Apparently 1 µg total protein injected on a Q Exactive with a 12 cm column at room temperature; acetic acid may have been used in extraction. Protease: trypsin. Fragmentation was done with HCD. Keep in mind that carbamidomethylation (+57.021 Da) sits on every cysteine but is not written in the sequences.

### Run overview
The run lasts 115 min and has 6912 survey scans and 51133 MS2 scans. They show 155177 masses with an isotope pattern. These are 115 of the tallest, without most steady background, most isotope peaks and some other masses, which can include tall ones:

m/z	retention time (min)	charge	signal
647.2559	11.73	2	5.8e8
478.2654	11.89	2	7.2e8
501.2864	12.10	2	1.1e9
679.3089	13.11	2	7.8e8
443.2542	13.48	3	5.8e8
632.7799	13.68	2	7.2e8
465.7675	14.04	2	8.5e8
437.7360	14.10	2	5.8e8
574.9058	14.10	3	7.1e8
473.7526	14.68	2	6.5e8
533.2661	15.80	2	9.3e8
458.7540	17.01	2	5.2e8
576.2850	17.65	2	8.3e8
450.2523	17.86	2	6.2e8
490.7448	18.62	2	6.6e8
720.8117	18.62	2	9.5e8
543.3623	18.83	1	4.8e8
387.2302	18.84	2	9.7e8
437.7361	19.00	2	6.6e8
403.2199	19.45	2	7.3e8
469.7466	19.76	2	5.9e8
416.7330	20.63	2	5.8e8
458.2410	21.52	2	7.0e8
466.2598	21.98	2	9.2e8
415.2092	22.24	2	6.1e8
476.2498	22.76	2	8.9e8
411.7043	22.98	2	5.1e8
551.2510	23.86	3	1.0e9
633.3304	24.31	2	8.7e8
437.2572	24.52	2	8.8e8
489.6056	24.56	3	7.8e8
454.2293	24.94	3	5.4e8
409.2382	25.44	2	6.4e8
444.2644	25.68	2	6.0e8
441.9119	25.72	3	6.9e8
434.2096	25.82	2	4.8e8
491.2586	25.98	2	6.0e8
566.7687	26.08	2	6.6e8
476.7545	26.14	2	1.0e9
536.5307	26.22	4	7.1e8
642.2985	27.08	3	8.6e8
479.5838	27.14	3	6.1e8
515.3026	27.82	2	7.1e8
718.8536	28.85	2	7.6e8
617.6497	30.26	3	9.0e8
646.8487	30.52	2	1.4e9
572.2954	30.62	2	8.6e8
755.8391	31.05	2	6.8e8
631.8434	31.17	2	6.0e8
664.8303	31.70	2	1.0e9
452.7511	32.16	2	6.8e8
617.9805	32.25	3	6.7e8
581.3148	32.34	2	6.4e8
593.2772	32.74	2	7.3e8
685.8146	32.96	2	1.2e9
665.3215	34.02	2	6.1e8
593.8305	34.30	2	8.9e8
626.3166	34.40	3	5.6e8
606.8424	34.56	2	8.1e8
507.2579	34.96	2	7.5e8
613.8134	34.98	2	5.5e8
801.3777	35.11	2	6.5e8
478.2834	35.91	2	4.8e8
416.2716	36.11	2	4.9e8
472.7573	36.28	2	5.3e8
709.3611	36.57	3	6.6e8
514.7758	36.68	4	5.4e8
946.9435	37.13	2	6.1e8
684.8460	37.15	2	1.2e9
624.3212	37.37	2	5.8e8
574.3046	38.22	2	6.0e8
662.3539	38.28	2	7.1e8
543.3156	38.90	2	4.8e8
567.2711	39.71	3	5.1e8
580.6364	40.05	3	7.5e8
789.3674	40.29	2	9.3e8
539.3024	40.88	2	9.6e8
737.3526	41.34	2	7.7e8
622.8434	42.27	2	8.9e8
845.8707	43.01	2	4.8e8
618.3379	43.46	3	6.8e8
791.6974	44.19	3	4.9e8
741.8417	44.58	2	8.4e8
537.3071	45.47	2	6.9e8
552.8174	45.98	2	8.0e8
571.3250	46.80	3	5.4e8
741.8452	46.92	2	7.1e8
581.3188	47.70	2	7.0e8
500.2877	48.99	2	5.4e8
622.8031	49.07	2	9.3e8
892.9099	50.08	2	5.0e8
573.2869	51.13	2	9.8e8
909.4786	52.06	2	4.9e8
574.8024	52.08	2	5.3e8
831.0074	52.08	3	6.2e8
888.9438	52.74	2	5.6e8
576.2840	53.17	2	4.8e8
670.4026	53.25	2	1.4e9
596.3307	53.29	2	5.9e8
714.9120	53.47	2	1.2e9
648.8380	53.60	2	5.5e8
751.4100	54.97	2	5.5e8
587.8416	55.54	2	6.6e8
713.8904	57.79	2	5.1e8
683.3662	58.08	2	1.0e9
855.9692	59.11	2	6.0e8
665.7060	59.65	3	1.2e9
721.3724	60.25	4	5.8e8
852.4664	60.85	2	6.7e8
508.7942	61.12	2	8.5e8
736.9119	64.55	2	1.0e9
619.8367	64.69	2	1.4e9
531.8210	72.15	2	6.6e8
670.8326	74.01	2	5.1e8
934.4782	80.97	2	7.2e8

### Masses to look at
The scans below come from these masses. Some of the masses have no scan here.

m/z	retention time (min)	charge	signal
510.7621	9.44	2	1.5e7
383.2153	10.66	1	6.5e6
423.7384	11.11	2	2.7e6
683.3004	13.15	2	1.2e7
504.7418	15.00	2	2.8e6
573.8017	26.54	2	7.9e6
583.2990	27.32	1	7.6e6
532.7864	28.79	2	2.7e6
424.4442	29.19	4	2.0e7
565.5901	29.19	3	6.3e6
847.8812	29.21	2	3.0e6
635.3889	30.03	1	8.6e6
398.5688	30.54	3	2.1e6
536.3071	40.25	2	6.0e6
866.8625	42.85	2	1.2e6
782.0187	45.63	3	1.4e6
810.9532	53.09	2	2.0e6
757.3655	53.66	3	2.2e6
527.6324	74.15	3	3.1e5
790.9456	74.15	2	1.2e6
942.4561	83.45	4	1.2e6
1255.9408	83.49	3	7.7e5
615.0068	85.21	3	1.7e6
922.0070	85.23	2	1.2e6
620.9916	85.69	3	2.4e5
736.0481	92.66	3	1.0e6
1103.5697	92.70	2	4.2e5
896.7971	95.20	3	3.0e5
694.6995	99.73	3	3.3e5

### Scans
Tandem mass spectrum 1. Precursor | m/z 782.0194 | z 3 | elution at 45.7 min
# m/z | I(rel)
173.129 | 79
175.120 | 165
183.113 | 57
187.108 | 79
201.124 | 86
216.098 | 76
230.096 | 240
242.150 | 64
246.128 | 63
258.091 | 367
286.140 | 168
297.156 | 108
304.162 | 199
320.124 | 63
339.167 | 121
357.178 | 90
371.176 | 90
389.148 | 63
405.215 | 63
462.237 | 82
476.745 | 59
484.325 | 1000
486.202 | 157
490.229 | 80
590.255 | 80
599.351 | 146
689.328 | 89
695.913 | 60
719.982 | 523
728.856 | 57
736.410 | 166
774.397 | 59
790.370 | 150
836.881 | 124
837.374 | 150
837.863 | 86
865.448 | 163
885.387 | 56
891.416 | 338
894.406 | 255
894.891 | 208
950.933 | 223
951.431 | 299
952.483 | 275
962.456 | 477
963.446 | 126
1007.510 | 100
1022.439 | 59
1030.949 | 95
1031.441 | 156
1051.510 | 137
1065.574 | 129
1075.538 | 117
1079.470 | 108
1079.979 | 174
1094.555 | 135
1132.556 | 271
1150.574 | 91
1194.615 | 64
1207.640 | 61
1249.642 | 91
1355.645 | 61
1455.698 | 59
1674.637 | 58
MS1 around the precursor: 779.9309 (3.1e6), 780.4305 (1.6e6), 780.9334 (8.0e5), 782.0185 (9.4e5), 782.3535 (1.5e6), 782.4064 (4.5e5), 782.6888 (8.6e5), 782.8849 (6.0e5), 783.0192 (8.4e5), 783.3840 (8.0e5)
Identified fragments:
  175.120 y1
  484.325 y4
  599.351 y5
  736.410 y6
  865.448 y7
  952.483 y8
  476.745 y8²⁺
  1065.574 y9
  1194.615 y10
  1455.698 y12
  836.881 y14²⁺
  950.933 y16²⁺
  1030.949 y17²⁺
  1079.470 y18²⁺
  719.982 y18³⁺
  187.108 b2
  885.387 y15-H2O²⁺
  1022.439 y17-NH3²⁺
  286.140 LDG internal
  371.176 PCL internal
  389.148 CLD internal
  486.202 PCLD internal
  951.431 y16²⁺ iso1
  1079.979 y18²⁺ iso1
Likeliest peptide: SVPCLDGCTCELSEHDPVIR
ID confidence: 0.99
Runners-up: none close

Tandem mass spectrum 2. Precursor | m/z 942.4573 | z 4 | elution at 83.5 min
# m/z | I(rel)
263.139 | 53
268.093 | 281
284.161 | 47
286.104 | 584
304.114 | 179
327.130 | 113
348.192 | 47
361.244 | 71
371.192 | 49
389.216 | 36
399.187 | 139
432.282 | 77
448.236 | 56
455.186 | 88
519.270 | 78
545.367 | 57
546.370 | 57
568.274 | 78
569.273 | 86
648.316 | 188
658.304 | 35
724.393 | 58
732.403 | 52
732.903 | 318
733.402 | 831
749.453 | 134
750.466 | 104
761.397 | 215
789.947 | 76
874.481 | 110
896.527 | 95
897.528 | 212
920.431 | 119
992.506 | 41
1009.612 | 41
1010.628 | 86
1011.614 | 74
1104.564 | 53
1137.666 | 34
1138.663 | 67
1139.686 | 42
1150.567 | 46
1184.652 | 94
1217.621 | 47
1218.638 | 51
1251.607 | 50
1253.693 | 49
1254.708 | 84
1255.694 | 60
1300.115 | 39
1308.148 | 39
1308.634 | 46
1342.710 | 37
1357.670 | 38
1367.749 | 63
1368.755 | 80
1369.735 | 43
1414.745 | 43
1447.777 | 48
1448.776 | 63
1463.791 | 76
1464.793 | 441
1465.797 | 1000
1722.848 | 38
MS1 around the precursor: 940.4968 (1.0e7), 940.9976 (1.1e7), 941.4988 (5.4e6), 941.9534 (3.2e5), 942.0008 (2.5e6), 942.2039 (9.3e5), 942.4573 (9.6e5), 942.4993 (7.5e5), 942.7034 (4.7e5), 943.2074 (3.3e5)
Identified fragments:
  448.236 y3
  519.270 y4
  648.316 y5
  761.397 y6
  874.481 y7
  1184.652 y10
  1255.694 y11
  1342.710 y12
  992.506 y18²⁺
  1308.148 y24²⁺
  1357.670 y25²⁺
  263.139 b2
  920.431 b9
  1150.567 b11
Likeliest peptide: YVSADEALAMVNSDSDIYVGNHASAPNVLLEALCR picked at isotope +2
ID confidence: 0.80
Runners-up: YVSADEALAMVNSDSDIYVGN(+0.98)HASAPNVLLEALCR picked at isotope +1 (0.10); something else (0.10)
The 1 Da shift has two readings: isotope or deamidation.

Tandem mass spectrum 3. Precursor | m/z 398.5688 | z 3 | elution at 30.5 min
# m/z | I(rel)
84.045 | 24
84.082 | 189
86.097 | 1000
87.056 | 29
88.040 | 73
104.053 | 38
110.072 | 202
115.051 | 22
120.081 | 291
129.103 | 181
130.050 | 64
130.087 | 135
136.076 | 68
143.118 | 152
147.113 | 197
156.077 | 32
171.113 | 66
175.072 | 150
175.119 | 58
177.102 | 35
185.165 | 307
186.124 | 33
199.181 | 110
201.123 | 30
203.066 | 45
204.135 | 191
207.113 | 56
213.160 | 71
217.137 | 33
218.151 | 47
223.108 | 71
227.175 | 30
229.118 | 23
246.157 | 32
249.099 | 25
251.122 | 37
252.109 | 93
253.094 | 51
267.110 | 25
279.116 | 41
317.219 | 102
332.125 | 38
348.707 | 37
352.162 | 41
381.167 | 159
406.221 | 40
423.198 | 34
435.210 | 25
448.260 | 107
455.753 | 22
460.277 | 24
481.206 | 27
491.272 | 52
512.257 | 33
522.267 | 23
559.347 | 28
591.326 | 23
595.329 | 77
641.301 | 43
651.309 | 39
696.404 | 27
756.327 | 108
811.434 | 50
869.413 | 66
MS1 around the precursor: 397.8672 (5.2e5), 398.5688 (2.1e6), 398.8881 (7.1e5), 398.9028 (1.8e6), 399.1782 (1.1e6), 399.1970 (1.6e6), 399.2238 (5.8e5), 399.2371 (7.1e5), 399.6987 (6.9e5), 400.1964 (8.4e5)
Identified fragments:
  147.113 y1
  218.151 y2
  460.277 y4
  559.347 y5
  696.404 y6
  348.707 y6²⁺
  811.434 y7
  406.221 y7²⁺
  455.753 y8²⁺
  491.272 y9²⁺
  213.160 b2
  129.103 y1-H2O
  130.087 y1-NH3
  201.123 y2-NH3
  185.165 a2
  143.118 VA-CO internal
  171.113 VA internal
  229.118 VE internal
  253.094 DH internal
  352.162 VDH internal
  423.198 AVDH internal
  481.206 DHVE internal
  84.045 immonium E-H2O
  84.082 immonium K-NH3
  86.097 immonium L/I
  88.040 immonium D
  110.072 immonium H
Likeliest peptide: LVAVDHVELAK
ID confidence: 0.99
Runners-up: none close
Further peaks fit a co-eluting peptide: VLILDEAHER/3 at m/z 398.89, with y1 175.119, y4 512.257, y5 641.301, y6 756.327, y7 869.413

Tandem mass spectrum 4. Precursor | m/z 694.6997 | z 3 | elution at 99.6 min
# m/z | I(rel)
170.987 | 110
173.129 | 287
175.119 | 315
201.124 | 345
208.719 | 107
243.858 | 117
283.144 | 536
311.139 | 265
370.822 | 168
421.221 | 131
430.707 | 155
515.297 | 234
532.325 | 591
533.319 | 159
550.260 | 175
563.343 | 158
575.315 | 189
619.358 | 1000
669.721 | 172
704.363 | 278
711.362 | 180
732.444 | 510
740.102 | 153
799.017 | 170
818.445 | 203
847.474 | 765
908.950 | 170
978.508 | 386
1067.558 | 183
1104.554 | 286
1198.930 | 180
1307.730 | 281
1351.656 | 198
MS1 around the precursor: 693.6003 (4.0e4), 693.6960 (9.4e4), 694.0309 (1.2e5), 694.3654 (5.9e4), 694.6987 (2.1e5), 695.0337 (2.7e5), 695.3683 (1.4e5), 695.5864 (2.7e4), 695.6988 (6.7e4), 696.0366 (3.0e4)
Identified fragments:
  175.119 y1
  532.325 y4
  619.358 y5
  732.444 y6
  847.474 y7
  978.508 y8
  311.139 b2
  515.297 y4-NH3
  283.144 a2
  173.129 SL-CO internal
  201.124 SL internal
Likeliest peptide: YFESLHTLLMDISPLFR
ID confidence: 0.90
Runners-up: none close

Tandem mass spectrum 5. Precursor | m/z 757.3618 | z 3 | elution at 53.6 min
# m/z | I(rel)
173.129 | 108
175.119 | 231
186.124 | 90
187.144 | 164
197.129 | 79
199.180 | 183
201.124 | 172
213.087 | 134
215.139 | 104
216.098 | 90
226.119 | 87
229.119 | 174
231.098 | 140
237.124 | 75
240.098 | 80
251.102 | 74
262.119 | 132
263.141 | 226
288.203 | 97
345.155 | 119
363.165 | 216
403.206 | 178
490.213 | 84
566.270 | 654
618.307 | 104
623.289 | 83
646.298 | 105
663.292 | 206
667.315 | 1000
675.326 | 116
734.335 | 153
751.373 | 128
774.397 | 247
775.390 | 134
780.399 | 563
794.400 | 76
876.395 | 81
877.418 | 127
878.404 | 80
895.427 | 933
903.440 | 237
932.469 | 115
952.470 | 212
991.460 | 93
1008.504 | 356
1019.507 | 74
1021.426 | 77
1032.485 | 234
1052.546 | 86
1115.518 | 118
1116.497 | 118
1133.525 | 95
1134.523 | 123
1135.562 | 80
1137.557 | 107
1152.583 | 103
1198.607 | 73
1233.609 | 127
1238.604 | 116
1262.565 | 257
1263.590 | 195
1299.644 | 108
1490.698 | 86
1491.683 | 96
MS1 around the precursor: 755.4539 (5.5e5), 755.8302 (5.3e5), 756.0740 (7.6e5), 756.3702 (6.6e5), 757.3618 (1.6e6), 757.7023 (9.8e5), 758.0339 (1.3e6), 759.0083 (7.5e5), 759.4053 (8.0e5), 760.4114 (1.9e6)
Identified fragments:
  175.119 y1
  403.206 y3
  566.270 y4
  667.315 y5
  780.399 y6
  895.427 y7
  1008.504 y8
  1137.557 y9
  1238.604 y10
  618.307 b6
  675.326 b7
  774.397 b8
  903.440 b9
  1032.485 b10
  1133.525 b11
  1262.565 b12
  1490.698 b14
  991.460 b18²⁺
  877.418 y7-H2O
  878.404 y7-NH3
  1115.518 b11-H2O
  1116.497 b11-NH3
  187.144 LT-CO internal
  197.129 LT-H2O internal
  201.124 VE-CO internal
  213.087 ET-H2O internal
  215.139 LT internal
  229.119 VE internal
  231.098 ET internal
  262.119 GFG internal
  490.213 PGMGF internal
  1134.523 b11 iso1
Likeliest peptide: KPGMGFGVEETELDLTYNNR
ID confidence: 0.99
Runners-up: none close

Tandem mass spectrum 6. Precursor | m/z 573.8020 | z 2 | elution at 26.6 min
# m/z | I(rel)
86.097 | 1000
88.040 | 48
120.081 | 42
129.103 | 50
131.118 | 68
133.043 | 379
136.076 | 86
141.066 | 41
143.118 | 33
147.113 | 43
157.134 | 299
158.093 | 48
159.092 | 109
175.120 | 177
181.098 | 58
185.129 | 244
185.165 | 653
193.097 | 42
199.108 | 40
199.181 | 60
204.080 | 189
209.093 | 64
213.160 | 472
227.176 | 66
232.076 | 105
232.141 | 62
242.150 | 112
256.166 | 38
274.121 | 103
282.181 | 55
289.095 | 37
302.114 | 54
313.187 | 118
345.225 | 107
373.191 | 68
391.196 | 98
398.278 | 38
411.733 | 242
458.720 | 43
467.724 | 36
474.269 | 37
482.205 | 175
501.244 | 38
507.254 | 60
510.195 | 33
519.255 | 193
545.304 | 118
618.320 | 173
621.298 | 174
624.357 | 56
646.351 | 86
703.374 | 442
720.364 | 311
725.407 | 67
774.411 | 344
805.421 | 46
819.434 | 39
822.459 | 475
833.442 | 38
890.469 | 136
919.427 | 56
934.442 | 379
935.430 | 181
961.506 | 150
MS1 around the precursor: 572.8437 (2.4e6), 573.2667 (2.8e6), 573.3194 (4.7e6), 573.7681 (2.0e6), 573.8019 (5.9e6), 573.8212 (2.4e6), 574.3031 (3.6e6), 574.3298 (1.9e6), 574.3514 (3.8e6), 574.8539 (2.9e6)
Identified fragments:
  175.120 y1
  232.141 y2
  345.225 y3
  474.269 y4
  545.304 y5
  646.351 y6
  703.374 y7
  774.411 y8
  934.442 y9
  467.724 y9²⁺
  213.160 b2
  373.191 b3
  501.244 b5
  158.093 y1-NH3
  458.720 y9-H2O²⁺
  185.165 a2
  204.080 CA-CO internal
  232.076 CA internal
  274.121 LC internal
  289.095 CAG internal
  86.097 immonium L/I
  133.043 immonium C(cam)
Likeliest peptide: VLCAGTAELGR
ID confidence: 0.99
Runners-up: none close
Further peaks fit a co-eluting peptide: ALAGIVNTSSGR/2 at m/z 573.32, with b2 185.129, b3 256.166, b4 313.187, y5 507.254, y6 621.298, y7 720.364, y9 890.469, y10 961.506

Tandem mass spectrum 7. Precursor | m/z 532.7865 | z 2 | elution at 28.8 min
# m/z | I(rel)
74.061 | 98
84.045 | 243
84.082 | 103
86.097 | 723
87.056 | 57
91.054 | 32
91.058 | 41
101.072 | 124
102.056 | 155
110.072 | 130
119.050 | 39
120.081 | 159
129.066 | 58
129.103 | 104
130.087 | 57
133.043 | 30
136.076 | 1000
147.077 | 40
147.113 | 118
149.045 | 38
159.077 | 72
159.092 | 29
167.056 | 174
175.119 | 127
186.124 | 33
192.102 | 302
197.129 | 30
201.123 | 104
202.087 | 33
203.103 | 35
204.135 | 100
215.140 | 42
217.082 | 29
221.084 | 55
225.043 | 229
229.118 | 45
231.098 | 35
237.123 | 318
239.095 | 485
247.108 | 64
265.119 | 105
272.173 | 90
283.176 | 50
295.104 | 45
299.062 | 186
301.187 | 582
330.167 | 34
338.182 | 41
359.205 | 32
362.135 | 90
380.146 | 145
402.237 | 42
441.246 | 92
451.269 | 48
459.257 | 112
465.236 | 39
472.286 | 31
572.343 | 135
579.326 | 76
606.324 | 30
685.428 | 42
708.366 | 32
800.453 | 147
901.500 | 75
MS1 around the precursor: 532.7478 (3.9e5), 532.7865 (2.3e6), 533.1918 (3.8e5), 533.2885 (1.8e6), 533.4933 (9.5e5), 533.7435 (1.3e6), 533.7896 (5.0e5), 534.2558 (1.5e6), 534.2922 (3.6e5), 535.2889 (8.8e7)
Identified fragments:
  147.113 y1
  204.135 y2
  301.187 y3
  402.237 y4
  459.257 y5
  572.343 y6
  685.428 y7
  800.453 y8
  901.500 y9
  265.119 b2
  380.146 b3
  129.103 y1-H2O
  130.087 y1-NH3
  186.124 y2-H2O
  283.176 y3-H2O
  441.246 y5-H2O
  247.108 b2-H2O
  362.135 b3-H2O
  237.123 a2
  159.077 GT internal
  201.123 DI-CO internal
  217.082 TD internal
  229.118 DI internal
  330.167 TDI internal
  74.061 immonium T
  84.082 immonium K-NH3
  86.097 immonium L/I
  136.076 immonium Y
Likeliest peptide: YTDIIGTPGK
ID confidence: 0.99
Runners-up: none close

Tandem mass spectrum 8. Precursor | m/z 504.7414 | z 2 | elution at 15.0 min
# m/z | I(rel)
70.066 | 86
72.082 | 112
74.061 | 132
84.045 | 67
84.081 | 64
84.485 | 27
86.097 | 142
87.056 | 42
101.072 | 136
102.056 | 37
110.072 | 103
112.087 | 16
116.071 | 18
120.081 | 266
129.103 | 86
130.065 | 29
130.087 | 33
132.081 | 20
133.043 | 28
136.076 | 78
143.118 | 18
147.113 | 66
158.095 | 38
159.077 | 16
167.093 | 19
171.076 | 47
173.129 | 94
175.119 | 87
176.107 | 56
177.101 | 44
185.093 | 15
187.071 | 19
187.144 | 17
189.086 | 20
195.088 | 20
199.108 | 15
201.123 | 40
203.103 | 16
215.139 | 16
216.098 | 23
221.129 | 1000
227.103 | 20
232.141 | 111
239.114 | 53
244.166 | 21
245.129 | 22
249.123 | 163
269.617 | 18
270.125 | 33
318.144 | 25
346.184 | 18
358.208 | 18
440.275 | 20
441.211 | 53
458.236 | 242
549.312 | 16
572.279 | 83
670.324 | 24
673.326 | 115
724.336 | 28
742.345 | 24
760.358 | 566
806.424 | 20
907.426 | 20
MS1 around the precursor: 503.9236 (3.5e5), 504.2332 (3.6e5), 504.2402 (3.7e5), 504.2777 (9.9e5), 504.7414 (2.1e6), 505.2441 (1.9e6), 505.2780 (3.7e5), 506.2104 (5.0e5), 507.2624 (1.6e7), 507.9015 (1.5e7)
Identified fragments:
  175.119 y1
  232.141 y2
  458.236 y4
  572.279 y5
  673.326 y6
  760.358 y7
  907.426 y8
  249.123 b2
  158.095 y1-NH3
  441.211 y4-NH3
  742.345 y7-H2O
  318.144 b3-H2O
  74.061 a1
  221.129 a2
  159.077 EG-CO internal
  171.076 ST-H2O internal
  187.071 EG internal
  189.086 ST internal
  199.108 PE-CO internal
  216.098 TN internal
  227.103 PE internal
  70.066 immonium P
  84.045 immonium E-H2O
  87.056 immonium N
  102.056 immonium E
  112.087 immonium R-NH3
  120.081 immonium F
Likeliest peptide: TFSTNPEGR
ID confidence: 0.99
Runners-up: none close

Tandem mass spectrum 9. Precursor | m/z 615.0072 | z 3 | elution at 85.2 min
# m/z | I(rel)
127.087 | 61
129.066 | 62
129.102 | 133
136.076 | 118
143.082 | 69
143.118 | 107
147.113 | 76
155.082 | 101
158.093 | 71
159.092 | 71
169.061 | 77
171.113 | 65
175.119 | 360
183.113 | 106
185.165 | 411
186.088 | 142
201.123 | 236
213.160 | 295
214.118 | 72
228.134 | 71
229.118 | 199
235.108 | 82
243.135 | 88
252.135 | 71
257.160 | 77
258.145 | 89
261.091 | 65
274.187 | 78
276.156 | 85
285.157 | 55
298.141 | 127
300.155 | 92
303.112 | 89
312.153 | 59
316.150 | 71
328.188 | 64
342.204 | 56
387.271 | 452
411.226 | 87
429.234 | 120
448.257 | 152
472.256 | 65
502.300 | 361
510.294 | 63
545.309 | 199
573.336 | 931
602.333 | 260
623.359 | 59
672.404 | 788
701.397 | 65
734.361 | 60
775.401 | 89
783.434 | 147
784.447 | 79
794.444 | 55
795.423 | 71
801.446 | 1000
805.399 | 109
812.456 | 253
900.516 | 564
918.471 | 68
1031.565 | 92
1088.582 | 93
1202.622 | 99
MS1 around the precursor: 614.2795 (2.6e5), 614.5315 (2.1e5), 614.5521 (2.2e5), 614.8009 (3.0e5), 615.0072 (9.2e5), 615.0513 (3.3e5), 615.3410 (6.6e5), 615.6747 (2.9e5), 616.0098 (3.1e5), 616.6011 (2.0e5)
Identified fragments:
  175.119 y1
  274.187 y2
  387.271 y3
  502.300 y4
  573.336 y5
  672.404 y6
  801.446 y7
  900.516 y8
  1031.565 y9
  1088.582 y10
  1202.622 y11
  213.160 b2
  342.204 b3
  429.234 b4
  812.456 b8
  158.093 y1-NH3
  257.160 y2-NH3
  328.188 y6-NH3²⁺
  783.434 y7-H2O
  411.226 b4-H2O
  510.294 b5-H2O
  794.444 b8-H2O
  795.423 b8-NH3
  185.165 a2
  143.118 VA-CO internal
  171.113 VA internal
  201.123 VE-CO internal
  228.134 LN internal
  229.118 VE internal
  243.135 LE internal
  285.157 LNG internal
  298.141 ESV-H2O internal
  300.155 EVA internal
  303.112 NGM internal
  316.150 ESV internal
Likeliest peptide: VLESVLNGMVEVADIVR
ID confidence: 0.99
Runners-up: none close

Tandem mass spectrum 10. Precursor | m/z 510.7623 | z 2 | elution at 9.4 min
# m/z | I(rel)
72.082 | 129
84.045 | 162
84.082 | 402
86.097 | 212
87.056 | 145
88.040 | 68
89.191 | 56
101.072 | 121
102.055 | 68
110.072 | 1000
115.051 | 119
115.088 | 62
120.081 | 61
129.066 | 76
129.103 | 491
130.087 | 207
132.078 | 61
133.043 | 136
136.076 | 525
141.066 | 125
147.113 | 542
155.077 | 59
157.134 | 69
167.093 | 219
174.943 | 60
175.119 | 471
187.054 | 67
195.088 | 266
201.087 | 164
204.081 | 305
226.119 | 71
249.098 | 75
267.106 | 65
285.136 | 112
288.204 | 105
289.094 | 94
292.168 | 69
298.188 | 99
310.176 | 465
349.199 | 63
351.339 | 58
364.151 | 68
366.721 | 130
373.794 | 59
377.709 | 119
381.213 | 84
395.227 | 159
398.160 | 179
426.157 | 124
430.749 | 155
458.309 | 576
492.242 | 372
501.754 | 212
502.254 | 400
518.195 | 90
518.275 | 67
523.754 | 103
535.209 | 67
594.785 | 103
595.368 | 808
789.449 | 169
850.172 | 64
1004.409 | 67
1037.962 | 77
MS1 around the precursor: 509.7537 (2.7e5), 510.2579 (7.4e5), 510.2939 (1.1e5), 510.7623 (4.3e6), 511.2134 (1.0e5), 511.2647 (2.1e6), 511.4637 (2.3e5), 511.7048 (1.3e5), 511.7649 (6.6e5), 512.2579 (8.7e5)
Identified fragments:
  175.119 y1
  288.204 y2
  458.309 y4
  595.368 y5
  298.188 y5²⁺
  366.721 y6²⁺
  789.449 y7
  395.227 y7²⁺
  430.749 y8²⁺
  289.094 b3
  426.157 b4
  133.043 a1
  204.081 a2
  398.160 a4
  501.754 p-H2O²⁺
  502.254 p-NH3²⁺
  101.072 AG-CO internal
  129.066 AG internal
  167.093 GH-CO internal
  195.088 GH internal
  86.097 immonium L/I
  110.072 immonium H
Likeliest peptide: CAGHHGLIR
ID confidence: 0.99
Runners-up: none close

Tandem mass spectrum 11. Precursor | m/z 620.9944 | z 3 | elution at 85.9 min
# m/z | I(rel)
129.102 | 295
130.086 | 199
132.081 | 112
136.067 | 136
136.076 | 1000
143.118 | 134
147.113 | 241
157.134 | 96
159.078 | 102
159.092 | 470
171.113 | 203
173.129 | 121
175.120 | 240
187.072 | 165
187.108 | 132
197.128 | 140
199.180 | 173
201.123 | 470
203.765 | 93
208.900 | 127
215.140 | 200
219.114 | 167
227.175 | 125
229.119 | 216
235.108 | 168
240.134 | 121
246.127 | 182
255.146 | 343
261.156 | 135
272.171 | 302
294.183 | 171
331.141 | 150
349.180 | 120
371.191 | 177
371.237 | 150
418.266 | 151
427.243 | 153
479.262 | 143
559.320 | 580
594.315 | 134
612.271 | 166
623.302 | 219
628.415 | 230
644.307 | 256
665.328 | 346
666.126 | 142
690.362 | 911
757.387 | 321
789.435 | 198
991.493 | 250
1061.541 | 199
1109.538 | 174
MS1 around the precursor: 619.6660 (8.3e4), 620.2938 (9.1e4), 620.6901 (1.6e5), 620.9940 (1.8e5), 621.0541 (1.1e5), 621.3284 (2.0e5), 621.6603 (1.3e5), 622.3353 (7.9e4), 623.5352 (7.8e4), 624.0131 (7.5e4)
Identified fragments:
  175.120 y1
  272.171 y2
  371.237 y3
  559.320 y5
  690.362 y6
  789.435 y7
  991.493 y9
  331.141 b3
  644.307 b6
  757.387 b7
  255.146 y2-NH3
  246.127 a2
  371.191 GELA internal
Likeliest peptide: CLGELALLDSVMSTVPR
ID confidence: 0.99
Runners-up: none close

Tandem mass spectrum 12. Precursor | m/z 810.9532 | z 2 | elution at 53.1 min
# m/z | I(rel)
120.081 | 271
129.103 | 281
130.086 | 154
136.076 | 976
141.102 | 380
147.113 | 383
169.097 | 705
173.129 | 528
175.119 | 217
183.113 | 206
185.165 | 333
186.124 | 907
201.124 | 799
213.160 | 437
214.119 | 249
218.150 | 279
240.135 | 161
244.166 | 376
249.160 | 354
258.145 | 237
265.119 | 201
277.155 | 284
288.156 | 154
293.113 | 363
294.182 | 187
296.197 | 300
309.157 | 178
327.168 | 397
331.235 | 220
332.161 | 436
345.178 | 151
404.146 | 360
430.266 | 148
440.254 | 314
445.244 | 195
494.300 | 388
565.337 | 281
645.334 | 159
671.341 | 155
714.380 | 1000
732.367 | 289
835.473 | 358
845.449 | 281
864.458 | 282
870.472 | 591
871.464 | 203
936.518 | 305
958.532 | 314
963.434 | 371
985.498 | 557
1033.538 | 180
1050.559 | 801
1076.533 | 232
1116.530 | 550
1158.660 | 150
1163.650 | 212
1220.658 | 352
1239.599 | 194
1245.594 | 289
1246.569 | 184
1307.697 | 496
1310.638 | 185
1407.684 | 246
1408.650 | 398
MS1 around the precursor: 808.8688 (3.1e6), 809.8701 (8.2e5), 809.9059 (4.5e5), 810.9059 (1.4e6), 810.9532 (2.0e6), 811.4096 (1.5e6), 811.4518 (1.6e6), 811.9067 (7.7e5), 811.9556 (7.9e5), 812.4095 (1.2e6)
Identified fragments:
  147.113 y1
  218.150 y2
  331.235 y3
  494.300 y4
  565.337 y5
  835.473 y8
  936.518 y9
  1050.559 y10
  1163.650 y11
  1220.658 y12
  1307.697 y13
  201.124 b2
  129.103 y1-H2O
  130.086 y1-NH3
  1033.538 y10-NH3
  183.113 b2-H2O
  296.197 b3-H2O
  440.254 b5-H2O
  173.129 a2
  240.135 ISG-H2O internal
  258.145 ISG internal
  288.156 SIS internal
  345.178 SISG internal
  136.076 immonium Y
Likeliest peptide: ISISGINTGNVAYLAK
ID confidence: 0.99
Runners-up: none close
Further peaks fit a co-eluting peptide: LYANSILLSGNEIGR/2 at m/z 810.44, with y1 175.119, b2 277.155, y6 645.334, y7 732.367, y8 845.449, y9 958.532

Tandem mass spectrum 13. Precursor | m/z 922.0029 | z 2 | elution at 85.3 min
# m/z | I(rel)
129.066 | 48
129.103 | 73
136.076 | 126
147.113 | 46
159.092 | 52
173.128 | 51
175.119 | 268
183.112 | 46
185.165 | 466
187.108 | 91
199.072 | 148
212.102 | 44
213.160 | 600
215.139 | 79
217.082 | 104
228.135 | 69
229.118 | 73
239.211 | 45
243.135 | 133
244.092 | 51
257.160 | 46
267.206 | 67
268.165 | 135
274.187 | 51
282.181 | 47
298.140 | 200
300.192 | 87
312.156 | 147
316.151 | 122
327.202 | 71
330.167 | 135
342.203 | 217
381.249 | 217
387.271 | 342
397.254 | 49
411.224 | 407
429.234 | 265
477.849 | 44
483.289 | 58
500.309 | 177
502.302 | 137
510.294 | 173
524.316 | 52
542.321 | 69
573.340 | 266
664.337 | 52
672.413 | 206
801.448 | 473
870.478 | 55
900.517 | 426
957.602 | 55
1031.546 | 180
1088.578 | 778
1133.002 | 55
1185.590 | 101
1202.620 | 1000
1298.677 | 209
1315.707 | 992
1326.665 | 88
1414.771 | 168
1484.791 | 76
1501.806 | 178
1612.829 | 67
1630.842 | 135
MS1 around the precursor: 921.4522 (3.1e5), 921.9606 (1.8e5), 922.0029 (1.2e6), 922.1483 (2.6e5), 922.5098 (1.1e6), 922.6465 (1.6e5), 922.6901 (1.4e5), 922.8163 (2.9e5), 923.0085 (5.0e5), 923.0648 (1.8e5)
Same neutral mass as scan 9, in a different charge state and at about the same time. The peaks in common include that scan's y2, y3, y4, y5, y7, y8, y10 and y11.
Identified fragments:
  175.119 y1
  274.187 y2
  387.271 y3
  502.302 y4
  573.340 y5
  801.448 y7
  900.517 y8
  1088.578 y10
  1202.620 y11
  1315.707 y12
  1414.771 y13
  1501.806 y14
  1630.842 y15
  213.160 b2
  342.203 b3
  429.234 b4
  257.160 y2-NH3
  1185.590 y11-NH3
  1298.677 y12-NH3
  1484.791 y14-NH3
  1612.829 y15-H2O
  411.224 b4-H2O
  510.294 b5-H2O
  185.165 a2
  187.108 SV internal
  199.072 ES-H2O internal
  215.139 LE-CO internal
  217.082 ES internal
  228.135 LN internal
  229.118 VE internal
  243.135 LE internal
  282.181 SVL-H2O internal
  298.140 ESV-H2O internal
  300.192 SVL internal
  312.156 LES-H2O internal
  316.151 ESV internal
  327.202 VLN internal
  330.167 LES internal
Likeliest peptide: VLESVLNGMVEVADIVR
ID confidence: 0.99
Runners-up: none close

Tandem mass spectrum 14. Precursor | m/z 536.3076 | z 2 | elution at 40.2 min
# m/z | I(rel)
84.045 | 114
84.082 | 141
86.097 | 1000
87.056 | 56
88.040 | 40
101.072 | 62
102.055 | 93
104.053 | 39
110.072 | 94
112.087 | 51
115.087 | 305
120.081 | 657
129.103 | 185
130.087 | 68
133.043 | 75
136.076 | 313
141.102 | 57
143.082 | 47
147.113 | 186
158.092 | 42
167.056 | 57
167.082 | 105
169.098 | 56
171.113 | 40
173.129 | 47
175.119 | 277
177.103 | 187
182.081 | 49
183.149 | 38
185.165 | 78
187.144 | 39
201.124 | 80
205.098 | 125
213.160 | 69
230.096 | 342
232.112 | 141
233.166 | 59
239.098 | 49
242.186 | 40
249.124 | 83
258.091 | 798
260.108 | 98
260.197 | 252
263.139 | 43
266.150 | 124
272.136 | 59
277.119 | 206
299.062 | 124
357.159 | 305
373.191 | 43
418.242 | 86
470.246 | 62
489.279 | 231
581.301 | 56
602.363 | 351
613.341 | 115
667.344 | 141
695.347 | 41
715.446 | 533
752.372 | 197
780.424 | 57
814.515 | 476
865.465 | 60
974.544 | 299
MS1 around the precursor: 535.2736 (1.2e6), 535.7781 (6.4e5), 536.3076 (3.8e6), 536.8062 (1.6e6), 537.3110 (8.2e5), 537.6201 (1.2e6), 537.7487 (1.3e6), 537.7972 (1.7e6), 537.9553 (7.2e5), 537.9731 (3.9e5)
Identified fragments:
  175.119 y1
  489.279 y4
  602.363 y5
  715.446 y6
  814.515 y7
  974.544 y8
  258.091 b2
  357.159 b3
  470.246 b4
  158.092 y1-NH3
  272.136 y2-NH3
  230.096 a2
  173.129 IS-CO internal
  185.165 VI-CO internal
  201.124 IS internal
  213.160 VI internal
  232.112 CV-CO internal
  260.108 CV internal
  373.191 CVI internal
  86.097 immonium L/I
  87.056 immonium N
  112.087 immonium R-NH3
  133.043 immonium C(cam)
Likeliest peptide: PCVIISLNR
ID confidence: 0.90
Runners-up: none close

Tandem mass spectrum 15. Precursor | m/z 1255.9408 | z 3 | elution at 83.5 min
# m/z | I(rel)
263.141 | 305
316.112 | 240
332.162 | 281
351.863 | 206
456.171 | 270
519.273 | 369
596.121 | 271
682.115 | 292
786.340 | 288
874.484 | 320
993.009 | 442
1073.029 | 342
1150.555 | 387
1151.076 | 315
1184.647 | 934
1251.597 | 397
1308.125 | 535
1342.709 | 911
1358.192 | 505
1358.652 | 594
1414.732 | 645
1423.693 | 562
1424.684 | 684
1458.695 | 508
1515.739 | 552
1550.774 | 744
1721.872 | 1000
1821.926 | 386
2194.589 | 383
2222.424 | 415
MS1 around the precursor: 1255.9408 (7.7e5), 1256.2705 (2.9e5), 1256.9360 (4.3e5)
Identified fragments:
  519.273 y4
  874.484 y7
  1184.647 y10
  1342.709 y12
  1721.872 y16
  1308.125 y24²⁺
  1458.695 y27²⁺
  1550.774 y29²⁺
  263.141 b2
  1150.555 b11
  332.162 b3-H2O
  316.112 ADE internal
Likeliest peptide: YVSADEALAMVNSDSDIYVGNHASAPNVLLEALCR picked at isotope +1
ID confidence: 0.90
Runners-up: none close

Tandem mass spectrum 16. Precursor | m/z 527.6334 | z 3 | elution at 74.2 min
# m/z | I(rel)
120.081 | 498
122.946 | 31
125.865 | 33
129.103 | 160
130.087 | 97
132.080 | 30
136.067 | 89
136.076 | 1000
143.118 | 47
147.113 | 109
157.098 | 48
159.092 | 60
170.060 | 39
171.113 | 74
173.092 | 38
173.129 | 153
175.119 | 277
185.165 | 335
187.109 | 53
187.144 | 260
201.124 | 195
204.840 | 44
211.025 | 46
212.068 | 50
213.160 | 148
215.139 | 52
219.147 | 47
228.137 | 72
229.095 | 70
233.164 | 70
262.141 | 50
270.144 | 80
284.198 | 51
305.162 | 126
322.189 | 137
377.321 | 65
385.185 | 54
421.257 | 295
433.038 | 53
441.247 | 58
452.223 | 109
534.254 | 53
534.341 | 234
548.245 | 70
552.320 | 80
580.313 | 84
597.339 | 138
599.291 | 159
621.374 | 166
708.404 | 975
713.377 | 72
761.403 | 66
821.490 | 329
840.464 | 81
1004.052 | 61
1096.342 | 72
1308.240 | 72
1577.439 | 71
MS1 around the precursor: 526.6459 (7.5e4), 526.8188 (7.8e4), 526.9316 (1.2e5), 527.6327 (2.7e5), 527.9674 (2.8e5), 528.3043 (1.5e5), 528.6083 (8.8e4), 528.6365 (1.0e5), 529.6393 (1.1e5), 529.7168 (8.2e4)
Identified fragments:
  175.119 y1
  322.189 y2
  421.257 y3
  534.341 y4
  621.374 y5
  708.404 y6
  821.490 y7
  213.160 b2
  597.339 b6
  305.162 y2-NH3
  580.313 b6-NH3
  185.165 a2
  129.103 VG-CO internal
  157.098 VG internal
  173.129 LS-CO internal
  201.124 LS internal
  229.095 NN internal
  385.185 GVNN internal
  120.081 immonium F
  136.076 immonium Y
Likeliest peptide: LVGVNNYLSSLVFR
ID confidence: 0.99
Runners-up: none close

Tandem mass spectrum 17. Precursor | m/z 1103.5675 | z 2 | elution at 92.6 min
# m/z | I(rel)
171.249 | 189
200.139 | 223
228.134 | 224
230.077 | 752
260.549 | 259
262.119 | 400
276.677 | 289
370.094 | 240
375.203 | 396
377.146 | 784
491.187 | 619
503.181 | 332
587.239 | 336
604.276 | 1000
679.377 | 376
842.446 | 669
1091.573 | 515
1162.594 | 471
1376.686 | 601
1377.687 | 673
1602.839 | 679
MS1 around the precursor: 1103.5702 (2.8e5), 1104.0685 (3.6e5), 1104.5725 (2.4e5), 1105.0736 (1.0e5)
Identified fragments:
  679.377 y6
  842.446 y7
  1376.686 y12
  1602.839 y14
  230.077 b2
  377.146 b3
  491.187 b4
  604.276 b5
  587.239 b5-NH3
  200.139 NI-CO internal
  228.134 NI internal
  262.119 FN internal
  375.203 FNI internal
  1377.687 y12 iso1
Likeliest peptide: NDFNILLNTATFYNALSFK
ID confidence: 0.90
Runners-up: none close

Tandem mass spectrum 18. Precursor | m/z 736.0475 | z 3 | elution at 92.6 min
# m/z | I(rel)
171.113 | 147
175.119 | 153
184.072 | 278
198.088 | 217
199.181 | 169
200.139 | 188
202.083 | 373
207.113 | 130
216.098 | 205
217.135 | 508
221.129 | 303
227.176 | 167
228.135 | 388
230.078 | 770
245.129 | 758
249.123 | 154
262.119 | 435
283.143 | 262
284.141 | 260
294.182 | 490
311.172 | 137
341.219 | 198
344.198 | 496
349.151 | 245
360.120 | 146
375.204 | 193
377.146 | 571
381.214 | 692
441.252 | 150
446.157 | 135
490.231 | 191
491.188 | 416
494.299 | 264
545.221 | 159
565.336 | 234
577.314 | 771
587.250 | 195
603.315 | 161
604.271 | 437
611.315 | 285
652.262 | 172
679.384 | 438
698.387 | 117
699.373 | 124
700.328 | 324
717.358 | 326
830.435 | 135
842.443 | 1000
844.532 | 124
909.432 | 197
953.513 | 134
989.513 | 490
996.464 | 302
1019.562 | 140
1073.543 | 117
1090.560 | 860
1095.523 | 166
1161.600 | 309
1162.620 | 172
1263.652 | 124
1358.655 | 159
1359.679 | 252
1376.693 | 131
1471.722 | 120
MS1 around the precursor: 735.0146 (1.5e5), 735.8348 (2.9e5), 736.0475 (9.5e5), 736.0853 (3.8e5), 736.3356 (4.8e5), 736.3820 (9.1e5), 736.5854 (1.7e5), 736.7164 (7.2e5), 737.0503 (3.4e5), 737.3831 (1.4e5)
Same neutral mass as scan 17, at another charge and at about the same time. Recurring here: that scan's b2, b3, b4, b5, y6, y7 and y12.
Identified fragments:
  294.182 y2
  381.214 y3
  494.299 y4
  565.336 y5
  679.384 y6
  842.443 y7
  989.513 y8
  1090.560 y9
  1161.600 y10
  1376.693 y12
  230.078 b2
  377.146 b3
  491.188 b4
  604.271 b5
  717.358 b6
  830.435 b7
  360.120 b3-NH3
  587.250 b5-NH3
  700.328 b6-NH3
  202.083 a2
  349.151 a3
  198.088 NT-H2O internal
  199.181 IL-CO internal
  200.139 NI-CO internal
  216.098 NT internal
  221.129 TF-CO internal
  227.176 IL internal
  228.135 NI internal
  249.123 TF internal
  262.119 FN internal
  341.219 NIL internal
  375.204 FNI internal
  490.231 DFNI internal
Likeliest peptide: NDFNILLNTATFYNALSFK
ID confidence: 0.99
Runners-up: none close

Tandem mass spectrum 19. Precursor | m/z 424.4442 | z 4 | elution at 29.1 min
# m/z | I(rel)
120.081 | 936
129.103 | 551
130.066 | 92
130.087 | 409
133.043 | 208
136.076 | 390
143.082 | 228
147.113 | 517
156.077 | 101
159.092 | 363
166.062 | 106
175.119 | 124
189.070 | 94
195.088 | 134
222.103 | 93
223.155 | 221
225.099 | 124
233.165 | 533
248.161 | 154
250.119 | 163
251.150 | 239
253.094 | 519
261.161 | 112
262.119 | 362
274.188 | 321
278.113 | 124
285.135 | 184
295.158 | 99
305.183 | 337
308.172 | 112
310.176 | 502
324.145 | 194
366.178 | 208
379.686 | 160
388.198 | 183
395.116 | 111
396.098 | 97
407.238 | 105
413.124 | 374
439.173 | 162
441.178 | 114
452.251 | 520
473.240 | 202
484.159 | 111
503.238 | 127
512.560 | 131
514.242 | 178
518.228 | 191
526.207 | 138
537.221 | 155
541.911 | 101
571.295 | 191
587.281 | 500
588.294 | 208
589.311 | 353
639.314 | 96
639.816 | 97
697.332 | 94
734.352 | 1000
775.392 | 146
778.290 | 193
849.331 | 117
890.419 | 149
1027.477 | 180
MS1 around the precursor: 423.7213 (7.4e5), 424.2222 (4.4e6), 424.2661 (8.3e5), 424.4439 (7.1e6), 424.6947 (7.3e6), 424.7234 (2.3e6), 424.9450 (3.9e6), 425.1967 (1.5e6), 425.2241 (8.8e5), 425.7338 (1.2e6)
Identified fragments:
  147.113 y1
  248.161 y2
  305.183 y3
  452.251 y4
  589.311 y5
  295.158 y5²⁺
  775.392 y6
  388.198 y6²⁺
  890.419 y7
  1027.477 y8
  514.242 y8²⁺
  639.314 y10²⁺
  518.228 y12³⁺
  541.911 y13³⁺
  143.082 b2
  129.103 y1-H2O
  130.087 y1-NH3
  571.295 y5-H2O
  379.686 y6-NH3²⁺
  366.178 DHI internal
  413.124 CDH internal
  439.173 HDW internal
  484.159 ACDH internal
  503.238 DHIH internal
  526.207 CDHI internal
  120.081 immonium F
  133.043 immonium C(cam)
  159.092 immonium W
  639.816 y10²⁺ iso1
Likeliest peptide: AACDHIHDWHFGTK
ID confidence: 0.99
Runners-up: none close

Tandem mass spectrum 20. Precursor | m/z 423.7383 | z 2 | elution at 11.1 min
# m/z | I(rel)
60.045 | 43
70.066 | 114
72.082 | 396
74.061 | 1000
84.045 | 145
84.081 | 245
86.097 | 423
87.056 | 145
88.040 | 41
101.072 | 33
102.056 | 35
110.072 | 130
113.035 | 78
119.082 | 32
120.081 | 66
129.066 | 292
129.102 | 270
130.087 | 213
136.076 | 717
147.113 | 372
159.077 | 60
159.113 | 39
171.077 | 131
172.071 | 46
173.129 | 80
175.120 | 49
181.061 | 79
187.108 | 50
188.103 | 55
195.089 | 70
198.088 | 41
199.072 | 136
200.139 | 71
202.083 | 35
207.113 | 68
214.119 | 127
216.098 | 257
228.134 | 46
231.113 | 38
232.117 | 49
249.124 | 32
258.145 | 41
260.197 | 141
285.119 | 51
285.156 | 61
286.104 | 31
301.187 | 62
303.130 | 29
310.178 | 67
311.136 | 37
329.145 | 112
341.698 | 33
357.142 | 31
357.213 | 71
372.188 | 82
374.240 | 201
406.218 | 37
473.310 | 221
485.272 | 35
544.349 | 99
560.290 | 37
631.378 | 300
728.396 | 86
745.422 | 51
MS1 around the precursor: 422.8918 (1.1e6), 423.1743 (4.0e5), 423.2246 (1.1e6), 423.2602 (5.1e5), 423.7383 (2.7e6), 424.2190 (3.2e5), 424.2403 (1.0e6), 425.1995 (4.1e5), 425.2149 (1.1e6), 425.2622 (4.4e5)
Identified fragments:
  147.113 y1
  260.197 y2
  374.240 y3
  473.310 y4
  544.349 y5
  631.378 y6
  745.422 y7
  216.098 b2
  303.130 b3
  129.102 y1-H2O
  130.087 y1-NH3
  357.213 y3-NH3
  728.396 y7-NH3
  198.088 b2-H2O
  199.072 b2-NH3
  285.119 b3-H2O
  286.104 b3-NH3
  357.142 b4-NH3
  74.061 a1
  188.103 a2
  159.077 SA internal
  200.139 NL-CO internal
  202.083 NS internal
  214.119 VN internal
  228.134 NL internal
  258.145 SAV internal
  285.156 AVN internal
  372.188 NSAV internal
  60.045 immonium S
  72.082 immonium V
  84.081 immonium K-NH3
  86.097 immonium L/I
  87.056 immonium N
Likeliest peptide: TNSAVNLK
ID confidence: 0.99
Runners-up: none close

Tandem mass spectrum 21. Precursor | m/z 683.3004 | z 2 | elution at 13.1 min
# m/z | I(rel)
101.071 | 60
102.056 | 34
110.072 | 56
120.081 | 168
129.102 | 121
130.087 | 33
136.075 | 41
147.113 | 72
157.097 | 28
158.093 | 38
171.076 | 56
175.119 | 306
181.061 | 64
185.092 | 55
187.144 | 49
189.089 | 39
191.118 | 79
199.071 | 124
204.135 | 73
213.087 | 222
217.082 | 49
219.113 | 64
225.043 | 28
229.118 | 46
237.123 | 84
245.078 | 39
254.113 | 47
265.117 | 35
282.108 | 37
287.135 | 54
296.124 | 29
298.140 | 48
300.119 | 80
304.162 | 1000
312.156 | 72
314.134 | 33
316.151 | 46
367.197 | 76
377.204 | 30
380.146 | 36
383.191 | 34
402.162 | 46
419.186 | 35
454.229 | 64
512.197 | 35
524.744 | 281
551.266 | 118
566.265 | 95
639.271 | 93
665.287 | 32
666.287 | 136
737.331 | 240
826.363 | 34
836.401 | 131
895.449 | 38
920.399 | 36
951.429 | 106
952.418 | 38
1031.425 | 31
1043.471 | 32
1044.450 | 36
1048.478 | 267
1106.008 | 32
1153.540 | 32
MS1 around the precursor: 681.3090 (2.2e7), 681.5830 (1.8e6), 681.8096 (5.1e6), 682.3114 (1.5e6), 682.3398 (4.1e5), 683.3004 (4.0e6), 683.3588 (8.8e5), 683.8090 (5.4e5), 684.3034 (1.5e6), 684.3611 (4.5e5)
Identified fragments:
  147.113 y1
  377.204 y3
  551.266 y5
  666.287 y6
  737.331 y7
  836.401 y8
  951.429 y9
  1048.478 y10
  524.744 y10²⁺
  217.082 b2
  129.102 y1-H2O
  130.087 y1-NH3
  566.265 y11-H2O²⁺
  199.071 b2-H2O
  300.119 b3-H2O
  512.197 b5-H2O
  102.056 a1
  189.089 a2
  296.124 TPD-H2O internal
  312.156 PDV internal
  314.134 TPD internal
  383.191 PDVA internal
Likeliest peptide: ESTPDVADSSTEK
ID confidence: 0.90
Runners-up: none close

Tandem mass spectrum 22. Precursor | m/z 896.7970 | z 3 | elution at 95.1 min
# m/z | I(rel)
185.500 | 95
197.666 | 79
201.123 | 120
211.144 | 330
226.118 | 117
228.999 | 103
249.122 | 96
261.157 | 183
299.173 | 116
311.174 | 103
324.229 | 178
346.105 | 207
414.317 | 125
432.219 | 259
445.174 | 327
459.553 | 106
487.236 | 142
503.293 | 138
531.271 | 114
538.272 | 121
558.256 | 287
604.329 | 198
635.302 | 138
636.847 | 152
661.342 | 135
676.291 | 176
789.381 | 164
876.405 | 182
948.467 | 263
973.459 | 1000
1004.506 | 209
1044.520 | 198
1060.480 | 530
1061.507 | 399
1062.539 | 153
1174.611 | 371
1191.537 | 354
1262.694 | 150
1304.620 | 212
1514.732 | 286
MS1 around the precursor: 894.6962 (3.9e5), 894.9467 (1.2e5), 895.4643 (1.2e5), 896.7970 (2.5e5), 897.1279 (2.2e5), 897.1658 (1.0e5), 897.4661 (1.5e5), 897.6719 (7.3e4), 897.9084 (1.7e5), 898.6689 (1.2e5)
Identified fragments:
  432.219 y3
  676.291 y5
  789.381 y6
  876.405 y7
  973.459 y8
  487.236 y8²⁺
  1060.480 y9
  1191.537 y10
  1304.620 y11
  1514.732 y13
  948.467 b9
  1174.611 b11
  1044.520 b10-NH3
  201.123 SL internal
  211.144 PL internal
  226.118 AGP internal
  324.229 ILP internal
Likeliest peptide: YGAGPLFNQILPLLMSPSLEDQER
ID confidence: 0.90
Runners-up: none close

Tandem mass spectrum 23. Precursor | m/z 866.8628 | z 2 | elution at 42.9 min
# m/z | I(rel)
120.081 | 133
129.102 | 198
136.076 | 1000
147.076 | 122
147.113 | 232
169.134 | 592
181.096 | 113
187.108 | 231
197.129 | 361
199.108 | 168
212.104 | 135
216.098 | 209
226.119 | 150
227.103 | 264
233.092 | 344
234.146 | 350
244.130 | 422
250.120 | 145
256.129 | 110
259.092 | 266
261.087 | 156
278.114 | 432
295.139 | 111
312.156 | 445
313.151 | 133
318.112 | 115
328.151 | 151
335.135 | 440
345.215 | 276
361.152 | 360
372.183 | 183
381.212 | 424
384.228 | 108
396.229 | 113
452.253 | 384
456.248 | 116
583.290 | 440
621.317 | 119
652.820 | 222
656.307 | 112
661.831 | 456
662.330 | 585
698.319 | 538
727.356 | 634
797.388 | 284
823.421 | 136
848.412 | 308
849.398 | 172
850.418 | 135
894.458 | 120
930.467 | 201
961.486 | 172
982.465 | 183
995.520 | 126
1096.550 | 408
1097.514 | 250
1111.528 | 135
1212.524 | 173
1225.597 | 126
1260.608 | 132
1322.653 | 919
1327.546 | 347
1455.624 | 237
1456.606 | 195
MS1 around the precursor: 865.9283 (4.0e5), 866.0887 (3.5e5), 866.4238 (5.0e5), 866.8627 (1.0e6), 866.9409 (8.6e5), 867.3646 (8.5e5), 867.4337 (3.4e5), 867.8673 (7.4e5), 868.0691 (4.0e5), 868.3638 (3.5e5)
Identified fragments:
  147.113 y1
  234.146 y2
  381.212 y3
  452.253 y4
  583.290 y5
  698.319 y6
  797.388 y7
  982.465 y9
  1212.524 y11
  1327.546 y12
  1455.624 y14
  278.114 b2
  335.135 b3
  129.102 y1-H2O
  850.418 y8-H2O
  261.087 b2-NH3
  318.112 b3-NH3
  250.120 a2
  120.081 immonium F
  136.076 immonium Y
Likeliest peptide: YNGADDDNAVDMAFSK
ID confidence: 0.99
Runners-up: none close

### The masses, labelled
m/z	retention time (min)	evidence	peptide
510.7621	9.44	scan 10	CAGHHGLIR
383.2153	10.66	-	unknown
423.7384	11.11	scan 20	TNSAVNLK
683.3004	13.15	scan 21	ESTPDVADSSTEK
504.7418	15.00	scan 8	TFSTNPEGR
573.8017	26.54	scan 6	VLCAGTAELGR
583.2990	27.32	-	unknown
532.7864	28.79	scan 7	YTDIIGTPGK
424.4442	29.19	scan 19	AACDHIHDWHFGTK
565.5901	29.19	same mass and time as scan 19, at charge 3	AACDHIHDWHFGTK
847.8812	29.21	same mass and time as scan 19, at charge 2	AACDHIHDWHFGTK
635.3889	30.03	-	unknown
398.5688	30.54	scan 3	LVAVDHVELAK
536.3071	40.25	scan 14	PCVIISLNR
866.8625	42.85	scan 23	YNGADDDNAVDMAFSK
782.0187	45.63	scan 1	SVPCLDGCTCELSEHDPVIR
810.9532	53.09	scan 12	ISISGINTGNVAYLAK
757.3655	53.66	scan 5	KPGMGFGVEETELDLTYNNR
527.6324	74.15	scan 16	LVGVNNYLSSLVFR
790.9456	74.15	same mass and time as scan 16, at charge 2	LVGVNNYLSSLVFR
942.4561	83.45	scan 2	YVSADEALAMVNSDSDIYVGNHASAPNVLLEALCR picked at isotope +2 (uncertain)
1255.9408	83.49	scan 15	YVSADEALAMVNSDSDIYVGNHASAPNVLLEALCR picked at isotope +1
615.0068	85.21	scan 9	VLESVLNGMVEVADIVR
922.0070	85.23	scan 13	VLESVLNGMVEVADIVR
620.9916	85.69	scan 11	CLGELALLDSVMSTVPR
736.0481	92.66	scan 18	NDFNILLNTATFYNALSFK
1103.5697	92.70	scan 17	NDFNILLNTATFYNALSFK
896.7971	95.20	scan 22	YGAGPLFNQILPLLMSPSLEDQER
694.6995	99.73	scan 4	YFESLHTLLMDISPLFR